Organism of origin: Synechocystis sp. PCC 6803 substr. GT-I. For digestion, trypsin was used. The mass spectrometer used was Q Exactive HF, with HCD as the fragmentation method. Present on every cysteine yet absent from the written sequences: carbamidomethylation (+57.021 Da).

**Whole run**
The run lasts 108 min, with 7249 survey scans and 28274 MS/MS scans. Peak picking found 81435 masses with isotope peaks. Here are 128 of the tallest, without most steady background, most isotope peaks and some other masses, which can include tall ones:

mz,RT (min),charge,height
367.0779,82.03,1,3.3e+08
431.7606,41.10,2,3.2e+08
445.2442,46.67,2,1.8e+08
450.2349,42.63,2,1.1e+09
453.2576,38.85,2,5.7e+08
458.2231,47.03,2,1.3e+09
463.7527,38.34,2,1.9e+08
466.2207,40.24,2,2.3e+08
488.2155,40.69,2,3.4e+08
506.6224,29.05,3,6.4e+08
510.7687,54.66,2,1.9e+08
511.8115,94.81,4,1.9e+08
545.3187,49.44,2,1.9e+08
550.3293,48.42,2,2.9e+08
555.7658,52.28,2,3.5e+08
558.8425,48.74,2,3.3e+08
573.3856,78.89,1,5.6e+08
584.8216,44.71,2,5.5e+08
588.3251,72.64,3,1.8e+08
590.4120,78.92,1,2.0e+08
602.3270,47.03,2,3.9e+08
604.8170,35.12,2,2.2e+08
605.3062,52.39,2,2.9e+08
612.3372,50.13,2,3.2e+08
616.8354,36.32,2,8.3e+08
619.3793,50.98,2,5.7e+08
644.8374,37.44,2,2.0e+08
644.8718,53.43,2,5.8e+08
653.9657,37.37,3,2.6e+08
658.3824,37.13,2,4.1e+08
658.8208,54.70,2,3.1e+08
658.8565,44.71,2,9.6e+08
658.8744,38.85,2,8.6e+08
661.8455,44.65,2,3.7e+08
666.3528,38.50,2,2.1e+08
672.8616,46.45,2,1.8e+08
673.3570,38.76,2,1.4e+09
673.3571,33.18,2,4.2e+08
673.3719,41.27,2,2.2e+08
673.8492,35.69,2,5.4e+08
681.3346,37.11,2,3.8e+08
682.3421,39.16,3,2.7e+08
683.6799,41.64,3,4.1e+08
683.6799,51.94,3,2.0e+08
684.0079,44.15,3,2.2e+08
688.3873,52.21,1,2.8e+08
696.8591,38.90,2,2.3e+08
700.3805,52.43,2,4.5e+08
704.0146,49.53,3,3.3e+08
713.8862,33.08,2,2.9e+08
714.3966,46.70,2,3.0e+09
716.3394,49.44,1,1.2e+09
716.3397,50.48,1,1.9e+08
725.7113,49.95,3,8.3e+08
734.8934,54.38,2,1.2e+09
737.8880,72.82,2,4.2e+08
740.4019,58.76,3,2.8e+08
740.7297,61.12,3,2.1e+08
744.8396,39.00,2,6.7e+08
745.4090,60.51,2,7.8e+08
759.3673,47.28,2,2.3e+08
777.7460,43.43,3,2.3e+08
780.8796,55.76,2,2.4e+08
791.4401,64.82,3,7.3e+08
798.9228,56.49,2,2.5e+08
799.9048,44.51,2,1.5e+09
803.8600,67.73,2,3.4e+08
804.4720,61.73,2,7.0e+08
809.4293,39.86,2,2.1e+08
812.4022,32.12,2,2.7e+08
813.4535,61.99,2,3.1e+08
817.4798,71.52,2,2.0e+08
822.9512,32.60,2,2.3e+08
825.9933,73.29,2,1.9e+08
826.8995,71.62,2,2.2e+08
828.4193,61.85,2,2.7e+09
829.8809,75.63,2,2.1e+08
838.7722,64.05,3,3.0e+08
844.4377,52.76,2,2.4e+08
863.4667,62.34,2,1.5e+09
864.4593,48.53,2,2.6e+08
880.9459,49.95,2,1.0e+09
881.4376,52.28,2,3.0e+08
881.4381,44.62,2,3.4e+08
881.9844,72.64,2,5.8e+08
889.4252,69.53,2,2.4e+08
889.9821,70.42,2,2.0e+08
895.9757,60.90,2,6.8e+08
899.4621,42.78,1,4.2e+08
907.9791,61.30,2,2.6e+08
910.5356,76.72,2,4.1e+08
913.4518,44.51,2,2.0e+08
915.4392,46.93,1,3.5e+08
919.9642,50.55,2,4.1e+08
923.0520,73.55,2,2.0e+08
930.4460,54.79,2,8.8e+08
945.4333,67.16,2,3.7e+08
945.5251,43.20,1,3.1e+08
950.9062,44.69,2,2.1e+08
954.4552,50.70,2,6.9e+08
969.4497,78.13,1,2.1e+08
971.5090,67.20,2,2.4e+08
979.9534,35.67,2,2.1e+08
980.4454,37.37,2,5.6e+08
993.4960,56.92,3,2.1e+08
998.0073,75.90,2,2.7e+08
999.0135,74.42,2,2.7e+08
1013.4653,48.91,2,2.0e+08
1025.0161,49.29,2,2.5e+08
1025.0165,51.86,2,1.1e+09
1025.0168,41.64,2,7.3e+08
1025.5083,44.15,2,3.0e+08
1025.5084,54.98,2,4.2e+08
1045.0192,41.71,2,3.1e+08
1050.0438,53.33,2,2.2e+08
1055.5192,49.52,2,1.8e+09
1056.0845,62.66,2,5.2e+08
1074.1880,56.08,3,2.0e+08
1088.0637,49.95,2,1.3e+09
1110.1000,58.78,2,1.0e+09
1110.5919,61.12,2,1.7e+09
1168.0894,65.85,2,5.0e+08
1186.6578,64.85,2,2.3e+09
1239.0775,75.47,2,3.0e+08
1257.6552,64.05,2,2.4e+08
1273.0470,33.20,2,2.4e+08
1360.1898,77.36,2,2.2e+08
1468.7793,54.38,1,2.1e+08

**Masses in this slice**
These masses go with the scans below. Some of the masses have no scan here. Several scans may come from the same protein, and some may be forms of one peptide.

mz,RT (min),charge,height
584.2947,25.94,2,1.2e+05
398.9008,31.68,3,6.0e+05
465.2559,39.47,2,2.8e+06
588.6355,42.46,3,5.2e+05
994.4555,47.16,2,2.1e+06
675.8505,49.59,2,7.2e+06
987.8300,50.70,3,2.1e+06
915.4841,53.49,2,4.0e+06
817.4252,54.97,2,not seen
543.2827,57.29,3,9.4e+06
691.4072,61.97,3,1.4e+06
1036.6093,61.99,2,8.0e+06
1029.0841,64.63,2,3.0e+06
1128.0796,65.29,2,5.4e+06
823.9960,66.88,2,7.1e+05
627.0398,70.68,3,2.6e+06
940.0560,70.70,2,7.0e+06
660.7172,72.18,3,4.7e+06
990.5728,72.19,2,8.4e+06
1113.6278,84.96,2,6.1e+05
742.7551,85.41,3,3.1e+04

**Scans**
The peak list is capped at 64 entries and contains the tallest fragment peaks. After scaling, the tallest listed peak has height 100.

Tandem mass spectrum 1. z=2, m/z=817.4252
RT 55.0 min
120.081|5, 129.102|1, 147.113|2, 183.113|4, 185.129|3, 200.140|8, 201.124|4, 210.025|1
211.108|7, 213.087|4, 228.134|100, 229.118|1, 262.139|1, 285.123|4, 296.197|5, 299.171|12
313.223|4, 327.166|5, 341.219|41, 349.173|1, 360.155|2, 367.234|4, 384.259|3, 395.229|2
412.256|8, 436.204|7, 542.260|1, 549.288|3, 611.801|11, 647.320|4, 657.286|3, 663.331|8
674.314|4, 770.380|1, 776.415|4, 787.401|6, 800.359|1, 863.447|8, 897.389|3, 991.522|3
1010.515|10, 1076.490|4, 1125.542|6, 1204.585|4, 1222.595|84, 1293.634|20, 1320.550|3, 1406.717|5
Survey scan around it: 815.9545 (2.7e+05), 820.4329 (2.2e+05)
Candidate: LNIAPDFSLNISSDK
Match confidence: confident
Assigned peaks:
228.134  b2
1222.595  y11
341.219  b3
1293.634  y12
299.171  internal NIA
611.801  y11++
1010.515  y9
863.447  y8
200.140  a2
412.256  b4
663.331  y6
211.108  b2-NH3
436.204  y4
1125.542  y10
120.081  imm. F
1406.717  y13
776.415  y7
213.087  internal PD
674.314  internal PDFSLN
1204.585  y11-H2O
183.113  internal SL-H2O
313.223  a3
647.320  y12++
201.124  internal SL
384.259  a4
185.129  internal IA
549.288  y5
360.155  internal PDF
147.113  y1
395.229  b4-NH3
262.139  y2
349.173  y3
129.102  y1-H2O

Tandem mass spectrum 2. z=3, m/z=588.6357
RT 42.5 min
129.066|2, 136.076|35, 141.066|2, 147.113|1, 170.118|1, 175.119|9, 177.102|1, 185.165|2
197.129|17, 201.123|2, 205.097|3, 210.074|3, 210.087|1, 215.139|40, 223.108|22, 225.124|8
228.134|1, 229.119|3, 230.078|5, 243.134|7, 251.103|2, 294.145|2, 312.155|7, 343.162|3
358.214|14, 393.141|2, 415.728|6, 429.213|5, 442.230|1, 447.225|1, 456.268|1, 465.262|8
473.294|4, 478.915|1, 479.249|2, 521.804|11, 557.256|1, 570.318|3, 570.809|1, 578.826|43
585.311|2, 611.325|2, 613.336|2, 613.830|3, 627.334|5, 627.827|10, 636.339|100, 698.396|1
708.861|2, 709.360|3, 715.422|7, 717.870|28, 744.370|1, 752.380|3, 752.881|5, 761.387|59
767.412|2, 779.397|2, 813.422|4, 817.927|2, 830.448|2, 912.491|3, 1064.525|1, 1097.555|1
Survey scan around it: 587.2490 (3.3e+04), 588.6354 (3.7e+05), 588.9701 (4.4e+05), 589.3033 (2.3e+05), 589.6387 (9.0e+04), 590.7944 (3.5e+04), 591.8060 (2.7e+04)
Candidate: ELSYN[Deamidated]NLVDLEAARR
Match confidence: confident
Assigned peaks:
636.339  y11++
761.387  y13++
578.826  y10++
215.139  a2
136.076  imm. Y
717.870  y12++
223.108  internal SY-CO
358.214  y6++
521.804  y9++
627.827  y11-NH3++
175.119  y1
225.124  b2-H2O
465.262  y8++
715.422  y6
312.155  b3-H2O
243.134  b2
415.728  y7++
627.334  y11-H2O++
752.881  y13-H2O++ iso1
230.078  internal N[Deamidated]N
813.422  y7-NH3
473.294  y4
709.360  y12-NH3++
229.119  internal DL
752.380  y13-H2O++
912.491  y8-NH3
570.318  y10-NH3++
343.162  internal N[Deamidated]NL
201.123  internal LS
708.861  y12-H2O++
251.103  internal SY
817.927  y14++
830.448  y7
585.311  y5-NH3
479.249  y12+++ iso1
393.141  internal YN[Deamidated]N
478.915  y12+++
228.134  internal NL
456.268  y4-NH3
442.230  internal N[Deamidated]NLV
698.396  y6-NH3

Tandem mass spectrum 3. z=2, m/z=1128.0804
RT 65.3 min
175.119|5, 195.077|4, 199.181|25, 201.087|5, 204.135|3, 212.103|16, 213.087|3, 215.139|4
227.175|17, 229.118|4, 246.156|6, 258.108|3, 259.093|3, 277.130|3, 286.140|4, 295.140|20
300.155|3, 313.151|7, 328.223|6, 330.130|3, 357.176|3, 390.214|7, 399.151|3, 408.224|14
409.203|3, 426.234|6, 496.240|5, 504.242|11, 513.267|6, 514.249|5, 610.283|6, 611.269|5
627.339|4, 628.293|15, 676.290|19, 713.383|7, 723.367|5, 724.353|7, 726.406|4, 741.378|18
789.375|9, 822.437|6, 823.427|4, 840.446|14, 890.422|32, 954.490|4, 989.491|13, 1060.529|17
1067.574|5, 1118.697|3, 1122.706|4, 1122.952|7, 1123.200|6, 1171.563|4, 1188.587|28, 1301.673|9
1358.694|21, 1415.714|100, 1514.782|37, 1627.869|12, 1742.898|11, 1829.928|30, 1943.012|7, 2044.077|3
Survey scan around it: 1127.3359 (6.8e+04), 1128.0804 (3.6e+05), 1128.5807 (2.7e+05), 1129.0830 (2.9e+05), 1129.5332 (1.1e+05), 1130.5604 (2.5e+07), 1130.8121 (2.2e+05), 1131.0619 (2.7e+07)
Candidate: NPTLSDLVGGIQAVTLGDEEAR
Match confidence: confident
Assigned peaks:
1415.714  y14
1514.782  y15
890.422  y8
1829.928  y18
1188.587  y11
1358.694  y13
295.140  b3-H2O
676.290  y6
741.378  b7
1060.529  y10
212.103  b2
628.293  b6
840.446  b8
408.224  b4-H2O
989.491  y9
1627.869  y16
504.242  y4
1742.898  y17
789.375  y7
1301.673  y12
1943.012  y19
313.151  b3
713.383  a7
724.353  b7-NH3
610.283  b6-H2O
426.234  b4
513.267  b5
822.437  b8-H2O
246.156  y2
175.119  y1
723.367  b7-H2O
201.087  internal EA
1067.574  b11
514.249  internal PTLSD
611.269  b6-NH3
496.240  b5-NH3
823.427  b8-NH3
195.077  b2-NH3
286.140  internal LGD
1171.563  y11-NH3
215.139  internal TL
229.118  internal DL
954.490  b10
627.339  internal PTLSDL
259.093  internal EE
330.130  internal EEA

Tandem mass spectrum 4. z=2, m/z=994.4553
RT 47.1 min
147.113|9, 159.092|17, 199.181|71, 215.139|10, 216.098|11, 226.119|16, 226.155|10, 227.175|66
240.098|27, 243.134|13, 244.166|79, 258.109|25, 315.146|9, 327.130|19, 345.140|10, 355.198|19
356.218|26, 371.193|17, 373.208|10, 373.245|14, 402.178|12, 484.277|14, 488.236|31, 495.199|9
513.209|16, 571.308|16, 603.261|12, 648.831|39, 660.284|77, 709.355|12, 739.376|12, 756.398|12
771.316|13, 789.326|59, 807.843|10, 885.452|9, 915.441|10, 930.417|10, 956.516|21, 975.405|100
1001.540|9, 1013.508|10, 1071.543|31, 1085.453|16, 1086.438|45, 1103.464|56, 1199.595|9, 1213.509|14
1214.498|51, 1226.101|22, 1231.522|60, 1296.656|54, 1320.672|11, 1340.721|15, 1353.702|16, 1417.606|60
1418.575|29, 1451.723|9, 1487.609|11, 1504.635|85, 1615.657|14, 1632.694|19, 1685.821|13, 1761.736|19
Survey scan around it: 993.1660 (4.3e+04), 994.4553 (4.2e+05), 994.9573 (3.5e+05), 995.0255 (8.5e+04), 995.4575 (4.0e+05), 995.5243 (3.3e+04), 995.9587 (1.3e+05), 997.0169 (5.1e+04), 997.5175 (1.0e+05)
Candidate: LLEQSWQQWEGDDEPK
Match confidence: confident
Assigned peaks:
975.405  y8
1504.635  y12
244.166  y2
660.284  y6
199.181  a2
227.175  b2
1231.522  y10
1417.606  y11
789.326  y7
1103.464  y9
1214.498  y10-NH3
1086.438  y9-NH3
488.236  y4
240.098  internal EQ-H2O
356.218  b3
258.109  internal EQ
1761.736  y14
1632.694  y13
355.198  y3-H2O
327.130  internal EQS-H2O
159.092  imm. W
371.193  internal LEQ
571.308  b5
1085.453  y9-H2O
1615.657  y13-NH3
484.277  b4
1213.509  y10-H2O
771.316  y7-H2O
243.134  internal LE
402.178  internal QSW
603.261  y5
739.376  b6-H2O
216.098  internal QS
1487.609  y12-NH3
807.843  y13-H2O++
373.208  y3
215.139  internal LE-CO
226.155  y2-H2O
1013.508  b8
345.140  internal EQS
1199.595  b9
885.452  b7
315.146  internal WQ
147.113  y1

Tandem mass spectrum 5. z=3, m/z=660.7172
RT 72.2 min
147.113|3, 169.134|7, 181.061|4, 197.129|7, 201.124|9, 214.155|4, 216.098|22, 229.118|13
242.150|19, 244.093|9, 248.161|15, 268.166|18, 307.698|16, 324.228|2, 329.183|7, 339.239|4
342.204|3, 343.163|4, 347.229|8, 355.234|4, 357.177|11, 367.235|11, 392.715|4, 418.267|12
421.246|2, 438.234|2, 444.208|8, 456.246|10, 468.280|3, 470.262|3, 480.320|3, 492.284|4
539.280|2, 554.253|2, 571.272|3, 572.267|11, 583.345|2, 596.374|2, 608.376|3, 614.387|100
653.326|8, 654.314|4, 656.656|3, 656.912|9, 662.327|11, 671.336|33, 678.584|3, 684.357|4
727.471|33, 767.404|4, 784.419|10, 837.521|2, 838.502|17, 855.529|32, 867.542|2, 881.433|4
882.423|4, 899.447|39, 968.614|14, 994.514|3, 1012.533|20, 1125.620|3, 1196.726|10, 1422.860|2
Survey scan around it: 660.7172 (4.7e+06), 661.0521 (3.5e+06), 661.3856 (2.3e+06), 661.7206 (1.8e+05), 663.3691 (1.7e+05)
Candidate: SQLDQVIDILQLPVAVTK
Match confidence: confident
Assigned peaks:
614.387  y6
899.447  b8
727.471  y7
671.336  b6
855.529  y8
216.098  b2
1012.533  b9
242.150  internal QL
268.166  internal PVA
838.502  y8-NH3
307.698  y6++
248.161  y2
968.614  y9
229.118  internal LD
418.267  y4
357.177  internal QLD
572.267  b5
367.235  internal PVAV
456.246  internal LDQV
1196.726  y11
784.419  b7
244.093  internal DQ
201.124  y4-NH3++
444.208  b4
347.229  y3
653.326  b6-H2O
197.129  internal PV
329.183  b3
169.134  internal PV-CO
654.314  b6-NH3
214.155  internal QL-CO
343.163  internal DQV
882.423  b8-NH3
355.234  y7-H2O++
881.433  b8-H2O
994.514  b9-H2O
468.280  internal PVAVT
147.113  y1
1125.620  b10
342.204  internal IDI
470.262  internal DILQ
837.521  y8-H2O
596.374  y6-H2O
554.253  b5-H2O

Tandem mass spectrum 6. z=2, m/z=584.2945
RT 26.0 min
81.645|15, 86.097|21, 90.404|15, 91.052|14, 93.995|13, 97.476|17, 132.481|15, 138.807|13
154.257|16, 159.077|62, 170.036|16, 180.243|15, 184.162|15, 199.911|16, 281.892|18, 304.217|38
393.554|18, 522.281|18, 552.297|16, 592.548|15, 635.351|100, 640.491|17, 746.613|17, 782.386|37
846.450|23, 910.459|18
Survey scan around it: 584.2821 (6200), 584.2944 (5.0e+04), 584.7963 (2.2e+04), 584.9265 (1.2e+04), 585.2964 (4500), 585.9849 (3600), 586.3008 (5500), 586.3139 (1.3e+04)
Candidate: SAVQM[Oxidation]PVTYR
Match confidence: probable
Assigned peaks:
635.351  y5
159.077  b2
782.386  y6
846.450  y7-CH4SO
910.459  y7
552.297  p-CH4SO++

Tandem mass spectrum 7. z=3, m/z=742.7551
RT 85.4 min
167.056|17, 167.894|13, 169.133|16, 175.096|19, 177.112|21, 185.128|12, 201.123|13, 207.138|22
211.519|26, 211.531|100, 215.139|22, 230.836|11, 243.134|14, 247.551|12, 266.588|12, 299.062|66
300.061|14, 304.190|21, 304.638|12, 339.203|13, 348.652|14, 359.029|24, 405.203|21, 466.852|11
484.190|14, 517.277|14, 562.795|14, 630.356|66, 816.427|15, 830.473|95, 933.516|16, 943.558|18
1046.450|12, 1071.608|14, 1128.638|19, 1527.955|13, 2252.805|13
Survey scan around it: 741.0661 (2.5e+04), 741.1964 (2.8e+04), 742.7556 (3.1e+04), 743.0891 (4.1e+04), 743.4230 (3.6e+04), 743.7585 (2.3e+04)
Candidate: ELFSPIGALLGGGALSIIDRLN
Match confidence: probable
Assigned peaks:
830.473  y7
630.356  y5
215.139  a2
1128.638  y11
943.558  y8
517.277  y4
1071.608  y10
243.134  b2
339.203  internal PIGA

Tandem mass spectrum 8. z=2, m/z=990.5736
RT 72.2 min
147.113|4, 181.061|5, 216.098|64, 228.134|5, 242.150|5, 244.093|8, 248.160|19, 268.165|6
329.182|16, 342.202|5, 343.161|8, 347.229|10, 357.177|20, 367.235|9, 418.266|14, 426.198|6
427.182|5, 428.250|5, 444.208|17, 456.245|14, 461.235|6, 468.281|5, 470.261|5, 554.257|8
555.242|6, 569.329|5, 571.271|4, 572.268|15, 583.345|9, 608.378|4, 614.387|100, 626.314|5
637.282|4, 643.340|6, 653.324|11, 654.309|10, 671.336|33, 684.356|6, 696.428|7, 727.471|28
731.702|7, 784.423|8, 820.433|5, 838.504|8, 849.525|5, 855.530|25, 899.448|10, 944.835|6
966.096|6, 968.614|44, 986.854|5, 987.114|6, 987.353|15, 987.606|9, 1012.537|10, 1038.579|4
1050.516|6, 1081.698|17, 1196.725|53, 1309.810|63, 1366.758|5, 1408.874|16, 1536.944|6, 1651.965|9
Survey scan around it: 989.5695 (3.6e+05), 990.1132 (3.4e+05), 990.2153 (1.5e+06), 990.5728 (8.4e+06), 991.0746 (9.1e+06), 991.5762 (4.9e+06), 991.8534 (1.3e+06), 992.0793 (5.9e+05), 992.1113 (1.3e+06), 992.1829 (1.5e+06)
Same neutral mass as scan 5, in a different charge state and at about the same time. The peaks in common include scan 5's y2, y3, y4, y6, y7, y8, y9 and y11.
Candidate: SQLDQVIDILQLPVAVTK
Match confidence: confident
Assigned peaks:
614.387  y6
216.098  b2
1309.810  y12
1196.725  y11
968.614  y9
671.336  b6
727.471  y7
855.530  y8
357.177  internal QLD
248.160  y2
444.208  b4
1081.698  y10
1408.874  y13
329.182  b3
572.268  b5
456.245  internal LDQV
418.266  y4
653.324  b6-H2O
1012.537  b9
654.309  b6-NH3
899.448  b8
347.229  y3
1651.965  y15
367.235  internal PVAV
784.423  b7
554.257  b5-H2O
838.504  y8-NH3
244.093  internal DQ
343.161  internal DQV
696.428  y13-NH3++
555.242  b5-NH3
426.198  b4-H2O
1536.944  y14
643.340  a6
268.165  internal PVA
470.261  internal DILQ
427.182  b4-NH3
342.202  internal IDI
228.134  internal QV
242.150  internal QL
468.281  internal PVAVT
1366.758  b12
147.113  y1

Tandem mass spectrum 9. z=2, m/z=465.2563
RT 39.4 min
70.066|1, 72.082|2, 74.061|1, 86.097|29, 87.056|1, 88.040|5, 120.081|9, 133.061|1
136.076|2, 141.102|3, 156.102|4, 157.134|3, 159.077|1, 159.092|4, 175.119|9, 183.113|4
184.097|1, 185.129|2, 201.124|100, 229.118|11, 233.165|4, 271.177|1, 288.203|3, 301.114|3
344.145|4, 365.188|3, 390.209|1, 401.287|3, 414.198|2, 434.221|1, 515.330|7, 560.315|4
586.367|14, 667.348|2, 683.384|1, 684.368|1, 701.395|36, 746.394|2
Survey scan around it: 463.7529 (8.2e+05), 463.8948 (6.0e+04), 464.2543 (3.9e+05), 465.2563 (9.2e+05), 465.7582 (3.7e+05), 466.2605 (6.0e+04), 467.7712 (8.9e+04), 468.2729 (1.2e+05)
Candidate: DIDANLIR
Match confidence: confident
Assigned peaks:
201.124  a2
701.395  y6
86.097  imm. L/I
586.367  y5
229.118  b2
175.119  y1
515.330  y4
88.040  a1
344.145  b3
288.203  y2
401.287  y3
301.114  internal DAN
414.198  internal IDAN
271.177  y2-NH3
684.368  y6-NH3
683.384  y6-H2O
87.056  imm. N

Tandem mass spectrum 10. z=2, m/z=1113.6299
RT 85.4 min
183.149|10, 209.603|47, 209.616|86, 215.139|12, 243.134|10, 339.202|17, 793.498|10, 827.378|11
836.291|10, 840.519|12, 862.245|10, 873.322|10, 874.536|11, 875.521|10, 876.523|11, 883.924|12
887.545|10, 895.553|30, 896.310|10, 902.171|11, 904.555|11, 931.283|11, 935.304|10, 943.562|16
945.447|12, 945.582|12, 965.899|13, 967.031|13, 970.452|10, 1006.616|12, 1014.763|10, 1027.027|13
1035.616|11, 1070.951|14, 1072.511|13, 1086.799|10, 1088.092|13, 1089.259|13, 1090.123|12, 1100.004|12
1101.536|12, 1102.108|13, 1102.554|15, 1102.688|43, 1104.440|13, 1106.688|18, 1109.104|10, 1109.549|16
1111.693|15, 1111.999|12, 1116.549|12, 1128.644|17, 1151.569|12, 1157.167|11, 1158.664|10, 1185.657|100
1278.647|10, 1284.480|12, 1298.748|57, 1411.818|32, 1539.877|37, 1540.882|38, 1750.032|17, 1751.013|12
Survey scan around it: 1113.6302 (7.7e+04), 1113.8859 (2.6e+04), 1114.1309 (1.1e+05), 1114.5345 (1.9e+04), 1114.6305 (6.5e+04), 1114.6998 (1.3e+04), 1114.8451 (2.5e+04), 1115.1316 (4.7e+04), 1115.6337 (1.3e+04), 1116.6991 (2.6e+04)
The same neutral mass as scan 7, at another charge and at about the same time. Shared peaks include that scan's b2, y8 and y11.
Candidate: ELFSPIGALLGGGALSIIDRLN
Match confidence: probable
Assigned peaks:
1185.657  y12
1298.748  y13
1540.882  y16 iso1
1539.877  y16
1411.818  y14
1750.032  y18
1128.644  y11
339.202  internal PIGA
943.562  y8
215.139  a2
875.521  y18++
243.134  b2

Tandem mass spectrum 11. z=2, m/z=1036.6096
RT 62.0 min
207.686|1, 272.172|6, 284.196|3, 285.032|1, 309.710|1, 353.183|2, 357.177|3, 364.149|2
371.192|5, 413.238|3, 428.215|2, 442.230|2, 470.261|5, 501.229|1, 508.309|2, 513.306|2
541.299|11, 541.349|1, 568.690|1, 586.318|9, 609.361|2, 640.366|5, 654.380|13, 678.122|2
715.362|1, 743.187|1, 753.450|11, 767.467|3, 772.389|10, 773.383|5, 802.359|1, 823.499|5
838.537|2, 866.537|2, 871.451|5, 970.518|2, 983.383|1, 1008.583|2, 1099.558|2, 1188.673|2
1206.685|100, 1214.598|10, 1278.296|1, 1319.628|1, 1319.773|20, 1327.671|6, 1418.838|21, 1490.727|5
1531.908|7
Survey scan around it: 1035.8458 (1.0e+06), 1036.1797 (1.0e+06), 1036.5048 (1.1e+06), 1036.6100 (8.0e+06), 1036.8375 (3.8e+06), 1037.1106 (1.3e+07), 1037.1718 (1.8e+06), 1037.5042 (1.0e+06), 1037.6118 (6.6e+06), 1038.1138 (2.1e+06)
Candidate: LAVEQIVIPTGQPVELLPR
Match confidence: confident
Assigned peaks:
1206.685  y11
1418.838  y13
1319.773  y12
654.380  b6
753.450  b7
541.299  b5
1531.908  y14
272.172  y2
371.192  internal EQI
823.499  y7
470.261  internal VEQI
357.177  internal VEQ
284.196  b3
413.238  b4
866.537  b8
428.215  internal AVEQ
513.306  a5
353.183  internal EQI-H2O
1008.583  y9
1188.673  y11-H2O
838.537  a8

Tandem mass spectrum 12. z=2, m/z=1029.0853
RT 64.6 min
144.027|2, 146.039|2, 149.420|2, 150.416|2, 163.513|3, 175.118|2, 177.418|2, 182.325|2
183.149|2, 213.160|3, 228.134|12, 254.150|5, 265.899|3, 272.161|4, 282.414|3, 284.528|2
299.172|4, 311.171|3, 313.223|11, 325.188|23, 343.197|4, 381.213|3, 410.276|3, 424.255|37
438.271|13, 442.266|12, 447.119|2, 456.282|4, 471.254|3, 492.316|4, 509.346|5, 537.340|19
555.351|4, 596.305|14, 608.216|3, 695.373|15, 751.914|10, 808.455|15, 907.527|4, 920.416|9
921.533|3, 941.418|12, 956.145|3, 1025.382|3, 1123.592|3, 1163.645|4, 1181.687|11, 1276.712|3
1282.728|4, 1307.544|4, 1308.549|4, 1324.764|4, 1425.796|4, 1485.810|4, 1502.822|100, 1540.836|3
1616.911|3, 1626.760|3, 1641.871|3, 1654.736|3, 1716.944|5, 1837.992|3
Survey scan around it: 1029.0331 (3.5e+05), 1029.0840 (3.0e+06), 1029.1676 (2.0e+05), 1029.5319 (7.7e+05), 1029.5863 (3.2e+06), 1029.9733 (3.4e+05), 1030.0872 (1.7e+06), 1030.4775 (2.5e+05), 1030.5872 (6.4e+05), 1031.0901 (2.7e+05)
Candidate: VAGLTIPELNQILVSQYAK
Match confidence: confident
Assigned peaks:
1502.822  y13
424.255  b5-H2O
537.340  b6-H2O
808.455  y7
695.373  y6
596.305  y5
442.266  b5
228.134  b3
751.914  y13++
1716.944  y15
254.150  internal GLT-H2O
1163.645  y10
272.161  internal GLT
343.197  internal AGLT
555.351  b6
381.213  y3
921.533  y8
213.160  internal LV

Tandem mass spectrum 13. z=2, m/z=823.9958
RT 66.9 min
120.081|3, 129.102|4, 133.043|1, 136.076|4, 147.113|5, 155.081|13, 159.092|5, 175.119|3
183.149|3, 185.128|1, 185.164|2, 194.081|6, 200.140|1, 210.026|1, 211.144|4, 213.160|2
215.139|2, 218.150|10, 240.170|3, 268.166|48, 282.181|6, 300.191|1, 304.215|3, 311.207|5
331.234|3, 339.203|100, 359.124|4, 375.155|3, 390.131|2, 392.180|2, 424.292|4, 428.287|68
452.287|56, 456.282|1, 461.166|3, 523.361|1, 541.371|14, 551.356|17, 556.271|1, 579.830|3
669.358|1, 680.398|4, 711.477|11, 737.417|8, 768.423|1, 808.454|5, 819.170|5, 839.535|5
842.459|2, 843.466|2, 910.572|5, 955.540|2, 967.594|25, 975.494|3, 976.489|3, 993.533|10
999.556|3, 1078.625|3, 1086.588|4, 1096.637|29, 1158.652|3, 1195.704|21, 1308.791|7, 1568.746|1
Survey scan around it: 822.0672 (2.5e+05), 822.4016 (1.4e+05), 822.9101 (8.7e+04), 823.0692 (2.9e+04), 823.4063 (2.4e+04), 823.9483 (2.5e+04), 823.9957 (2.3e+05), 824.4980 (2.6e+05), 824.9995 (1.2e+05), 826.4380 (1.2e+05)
Candidate: [Delta:H(2)C(2)]-AGLALVEGAQGLLPLAK
Match confidence: probable
Assigned peaks:
339.203  b4
428.287  y4
452.287  b5
268.166  b3
1096.637  y11
967.594  y10
1195.704  y12
551.356  b6
541.371  y5
155.081  b2
711.477  y7
993.533  b11
218.150  y2
737.417  b8
1308.791  y13
282.181  internal PLA
311.207  a4
910.572  y9
147.113  y1
839.535  y8
808.454  b9
129.102  y1-H2O
424.292  a5
211.144  internal LP
680.398  b7
1078.625  y11-H2O
331.234  y3
183.149  internal LP-CO
240.170  a3
185.164  internal LV-CO
213.160  internal LV
185.128  internal LA
523.361  a6
200.140  y2-H2O

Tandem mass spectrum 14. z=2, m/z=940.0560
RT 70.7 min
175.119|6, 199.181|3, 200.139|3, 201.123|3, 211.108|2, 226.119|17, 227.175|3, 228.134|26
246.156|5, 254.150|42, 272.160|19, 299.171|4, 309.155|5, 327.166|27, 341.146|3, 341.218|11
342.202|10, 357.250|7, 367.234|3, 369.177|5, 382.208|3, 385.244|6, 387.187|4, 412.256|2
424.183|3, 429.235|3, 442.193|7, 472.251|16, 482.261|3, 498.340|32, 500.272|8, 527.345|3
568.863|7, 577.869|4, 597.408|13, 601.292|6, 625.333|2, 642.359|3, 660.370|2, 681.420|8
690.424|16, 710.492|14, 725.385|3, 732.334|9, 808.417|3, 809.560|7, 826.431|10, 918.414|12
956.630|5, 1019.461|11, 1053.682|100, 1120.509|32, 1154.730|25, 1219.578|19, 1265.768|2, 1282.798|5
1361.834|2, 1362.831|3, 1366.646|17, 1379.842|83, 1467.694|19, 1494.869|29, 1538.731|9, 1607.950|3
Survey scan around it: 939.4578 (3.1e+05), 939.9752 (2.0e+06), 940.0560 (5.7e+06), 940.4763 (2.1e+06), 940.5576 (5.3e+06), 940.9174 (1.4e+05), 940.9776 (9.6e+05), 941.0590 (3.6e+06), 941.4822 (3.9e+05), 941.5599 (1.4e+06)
Candidate: ASLIDPQTPFVIVPILR
Match confidence: confident
Assigned peaks:
1053.682  y9
1379.842  y12
254.150  b3-H2O
498.340  y4
1494.869  y13
327.166  internal PQT
1154.730  y10
272.160  b3
226.119  internal PQ
690.424  y12++
710.492  y6
597.408  y5
826.431  b8
342.202  internal LID
500.272  b5
681.420  y12-H2O++
357.250  a4
442.193  internal DPQT
809.560  y7
568.863  y10-H2O++
175.119  y1
385.244  b4
1282.798  y11
956.630  y8
309.155  internal PQT-H2O
577.869  y10++
199.181  internal LI-CO
341.146  internal DPQ
527.345  y9++
201.123  internal SL
725.385  b7
482.261  b5-H2O
429.235  internal SLID
808.417  b8-H2O
1607.950  y14
367.234  b4-H2O
227.175  internal LI
1362.831  y12-H2O iso1
1361.834  y12-H2O
1265.768  y11-NH3

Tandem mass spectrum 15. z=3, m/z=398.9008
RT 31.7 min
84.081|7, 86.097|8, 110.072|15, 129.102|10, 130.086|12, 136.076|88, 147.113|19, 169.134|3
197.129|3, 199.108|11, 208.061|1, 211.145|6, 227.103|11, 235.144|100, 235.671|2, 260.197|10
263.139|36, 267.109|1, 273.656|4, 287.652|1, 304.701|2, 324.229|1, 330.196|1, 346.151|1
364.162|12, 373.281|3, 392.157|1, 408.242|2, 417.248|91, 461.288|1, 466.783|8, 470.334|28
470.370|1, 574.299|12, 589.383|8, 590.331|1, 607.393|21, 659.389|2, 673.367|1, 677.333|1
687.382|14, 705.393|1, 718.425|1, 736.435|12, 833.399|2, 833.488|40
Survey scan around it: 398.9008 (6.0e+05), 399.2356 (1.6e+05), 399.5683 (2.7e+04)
Candidate: VYVPEHPLIK
Match confidence: confident
Assigned peaks:
235.144  a2
417.248  y7++
136.076  imm. Y
833.488  y7
263.139  b2
470.334  y4
607.393  y5
147.113  y1
110.072  imm. H
687.382  internal PEHPLI
574.299  internal PEHPL
736.435  y6
130.086  y1-NH3
364.162  internal PEH
199.108  internal PE-CO
227.103  internal PE
129.102  y1-H2O
260.197  y2
466.783  y8++
86.097  imm. L/I
84.081  imm. K-NH3
211.145  internal PL
169.134  internal VP-CO
197.129  internal VP
373.281  y3
235.671  y4++
408.242  y7-H2O++
267.109  internal EH
324.229  internal PLI
718.425  y6-H2O
461.288  internal HPLI
346.151  internal PEH-H2O

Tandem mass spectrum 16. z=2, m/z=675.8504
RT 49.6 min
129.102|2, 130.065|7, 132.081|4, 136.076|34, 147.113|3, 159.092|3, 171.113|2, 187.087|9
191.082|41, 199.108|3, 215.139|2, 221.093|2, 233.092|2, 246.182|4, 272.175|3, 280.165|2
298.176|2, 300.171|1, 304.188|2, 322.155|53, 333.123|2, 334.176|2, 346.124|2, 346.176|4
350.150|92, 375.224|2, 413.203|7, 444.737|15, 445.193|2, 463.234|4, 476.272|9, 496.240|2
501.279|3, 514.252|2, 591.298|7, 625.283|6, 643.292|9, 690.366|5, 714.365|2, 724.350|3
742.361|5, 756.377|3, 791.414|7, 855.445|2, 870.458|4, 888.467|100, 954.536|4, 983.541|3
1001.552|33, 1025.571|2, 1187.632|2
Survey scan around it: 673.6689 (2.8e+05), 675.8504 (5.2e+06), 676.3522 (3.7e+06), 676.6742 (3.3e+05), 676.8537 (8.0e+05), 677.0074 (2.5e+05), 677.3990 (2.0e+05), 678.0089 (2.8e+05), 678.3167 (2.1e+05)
Candidate: YWLPTVDTEVK
Match confidence: confident
Assigned peaks:
888.467  y8
350.150  b2
322.155  a2
136.076  imm. Y
1001.552  y9
444.737  y8++
476.272  y4
643.292  internal PTVDTE
413.203  internal PTVD
591.298  y5
791.414  y7
690.366  y6
246.182  y2
870.458  y8-H2O
463.234  b3
159.092  imm. W
272.175  internal WL-CO
501.279  y9++
983.541  y9-H2O
147.113  y1
199.108  internal PT
129.102  y1-H2O
445.193  internal VDTE
280.165  internal PTV-H2O
514.252  internal PTVDT
298.176  internal PTV
375.224  y3
1187.632  y10
171.113  internal PT-CO
346.124  internal DTE
300.171  internal WL

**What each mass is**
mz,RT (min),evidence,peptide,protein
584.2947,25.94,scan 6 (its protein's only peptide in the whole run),SAVQM[Oxidation]PVTYR,Ferredoxin (P73811) (rests on one peptide)
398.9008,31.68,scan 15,VYVPEHPLIK,upp
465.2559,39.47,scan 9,DIDANLIR,upp
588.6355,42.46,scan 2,ELSYN[Deamidated]NLVDLEAARR,purH
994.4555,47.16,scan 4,LLEQSWQQWEGDDEPK,ycf45
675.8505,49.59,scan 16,YWLPTVDTEVK,upp
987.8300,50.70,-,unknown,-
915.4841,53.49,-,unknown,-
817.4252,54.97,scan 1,LNIAPDFSLNISSDK,gumB
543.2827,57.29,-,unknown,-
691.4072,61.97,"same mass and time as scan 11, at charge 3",LAVEQIVIPTGQPVELLPR,ycf45
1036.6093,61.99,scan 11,LAVEQIVIPTGQPVELLPR,ycf45
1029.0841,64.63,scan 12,VAGLTIPELNQILVSQYAK,gumB
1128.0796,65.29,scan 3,NPTLSDLVGGIQAVTLGDEEAR,ycf45
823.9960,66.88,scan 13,[Delta:H(2)C(2)]-AGLALVEGAQGLLPLAK,upp
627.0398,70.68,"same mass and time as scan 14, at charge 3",ASLIDPQTPFVIVPILR,upp
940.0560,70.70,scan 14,ASLIDPQTPFVIVPILR,upp
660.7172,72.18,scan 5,SQLDQVIDILQLPVAVTK,ycf45
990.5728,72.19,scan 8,SQLDQVIDILQLPVAVTK,ycf45
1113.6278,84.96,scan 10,ELFSPIGALLGGGALSIIDRLN,gumB
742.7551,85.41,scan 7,ELFSPIGALLGGGALSIIDRLN,gumB

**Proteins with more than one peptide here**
- Scans 1, 7, 10 and 12: 3 peptides of GumB protein (gumB, P73198). These scans cover residues 103-121, 443-457 and 483-504 of its 504 residues.
- Scans 3, 4, 5, 8 and 11: 4 peptides of Ycf45 protein (ycf45, P72964). These scans cover residues 253-274, 397-412, 435-452 and 536-554 of its 589 residues.
- Scans 9, 13, 14, 15 and 16: 5 peptides of Uracil phosphoribosyltransferase (upp, P72753). These scans cover residues 7-16, 50-60, 68-101 and 157-164 of its 216 residues.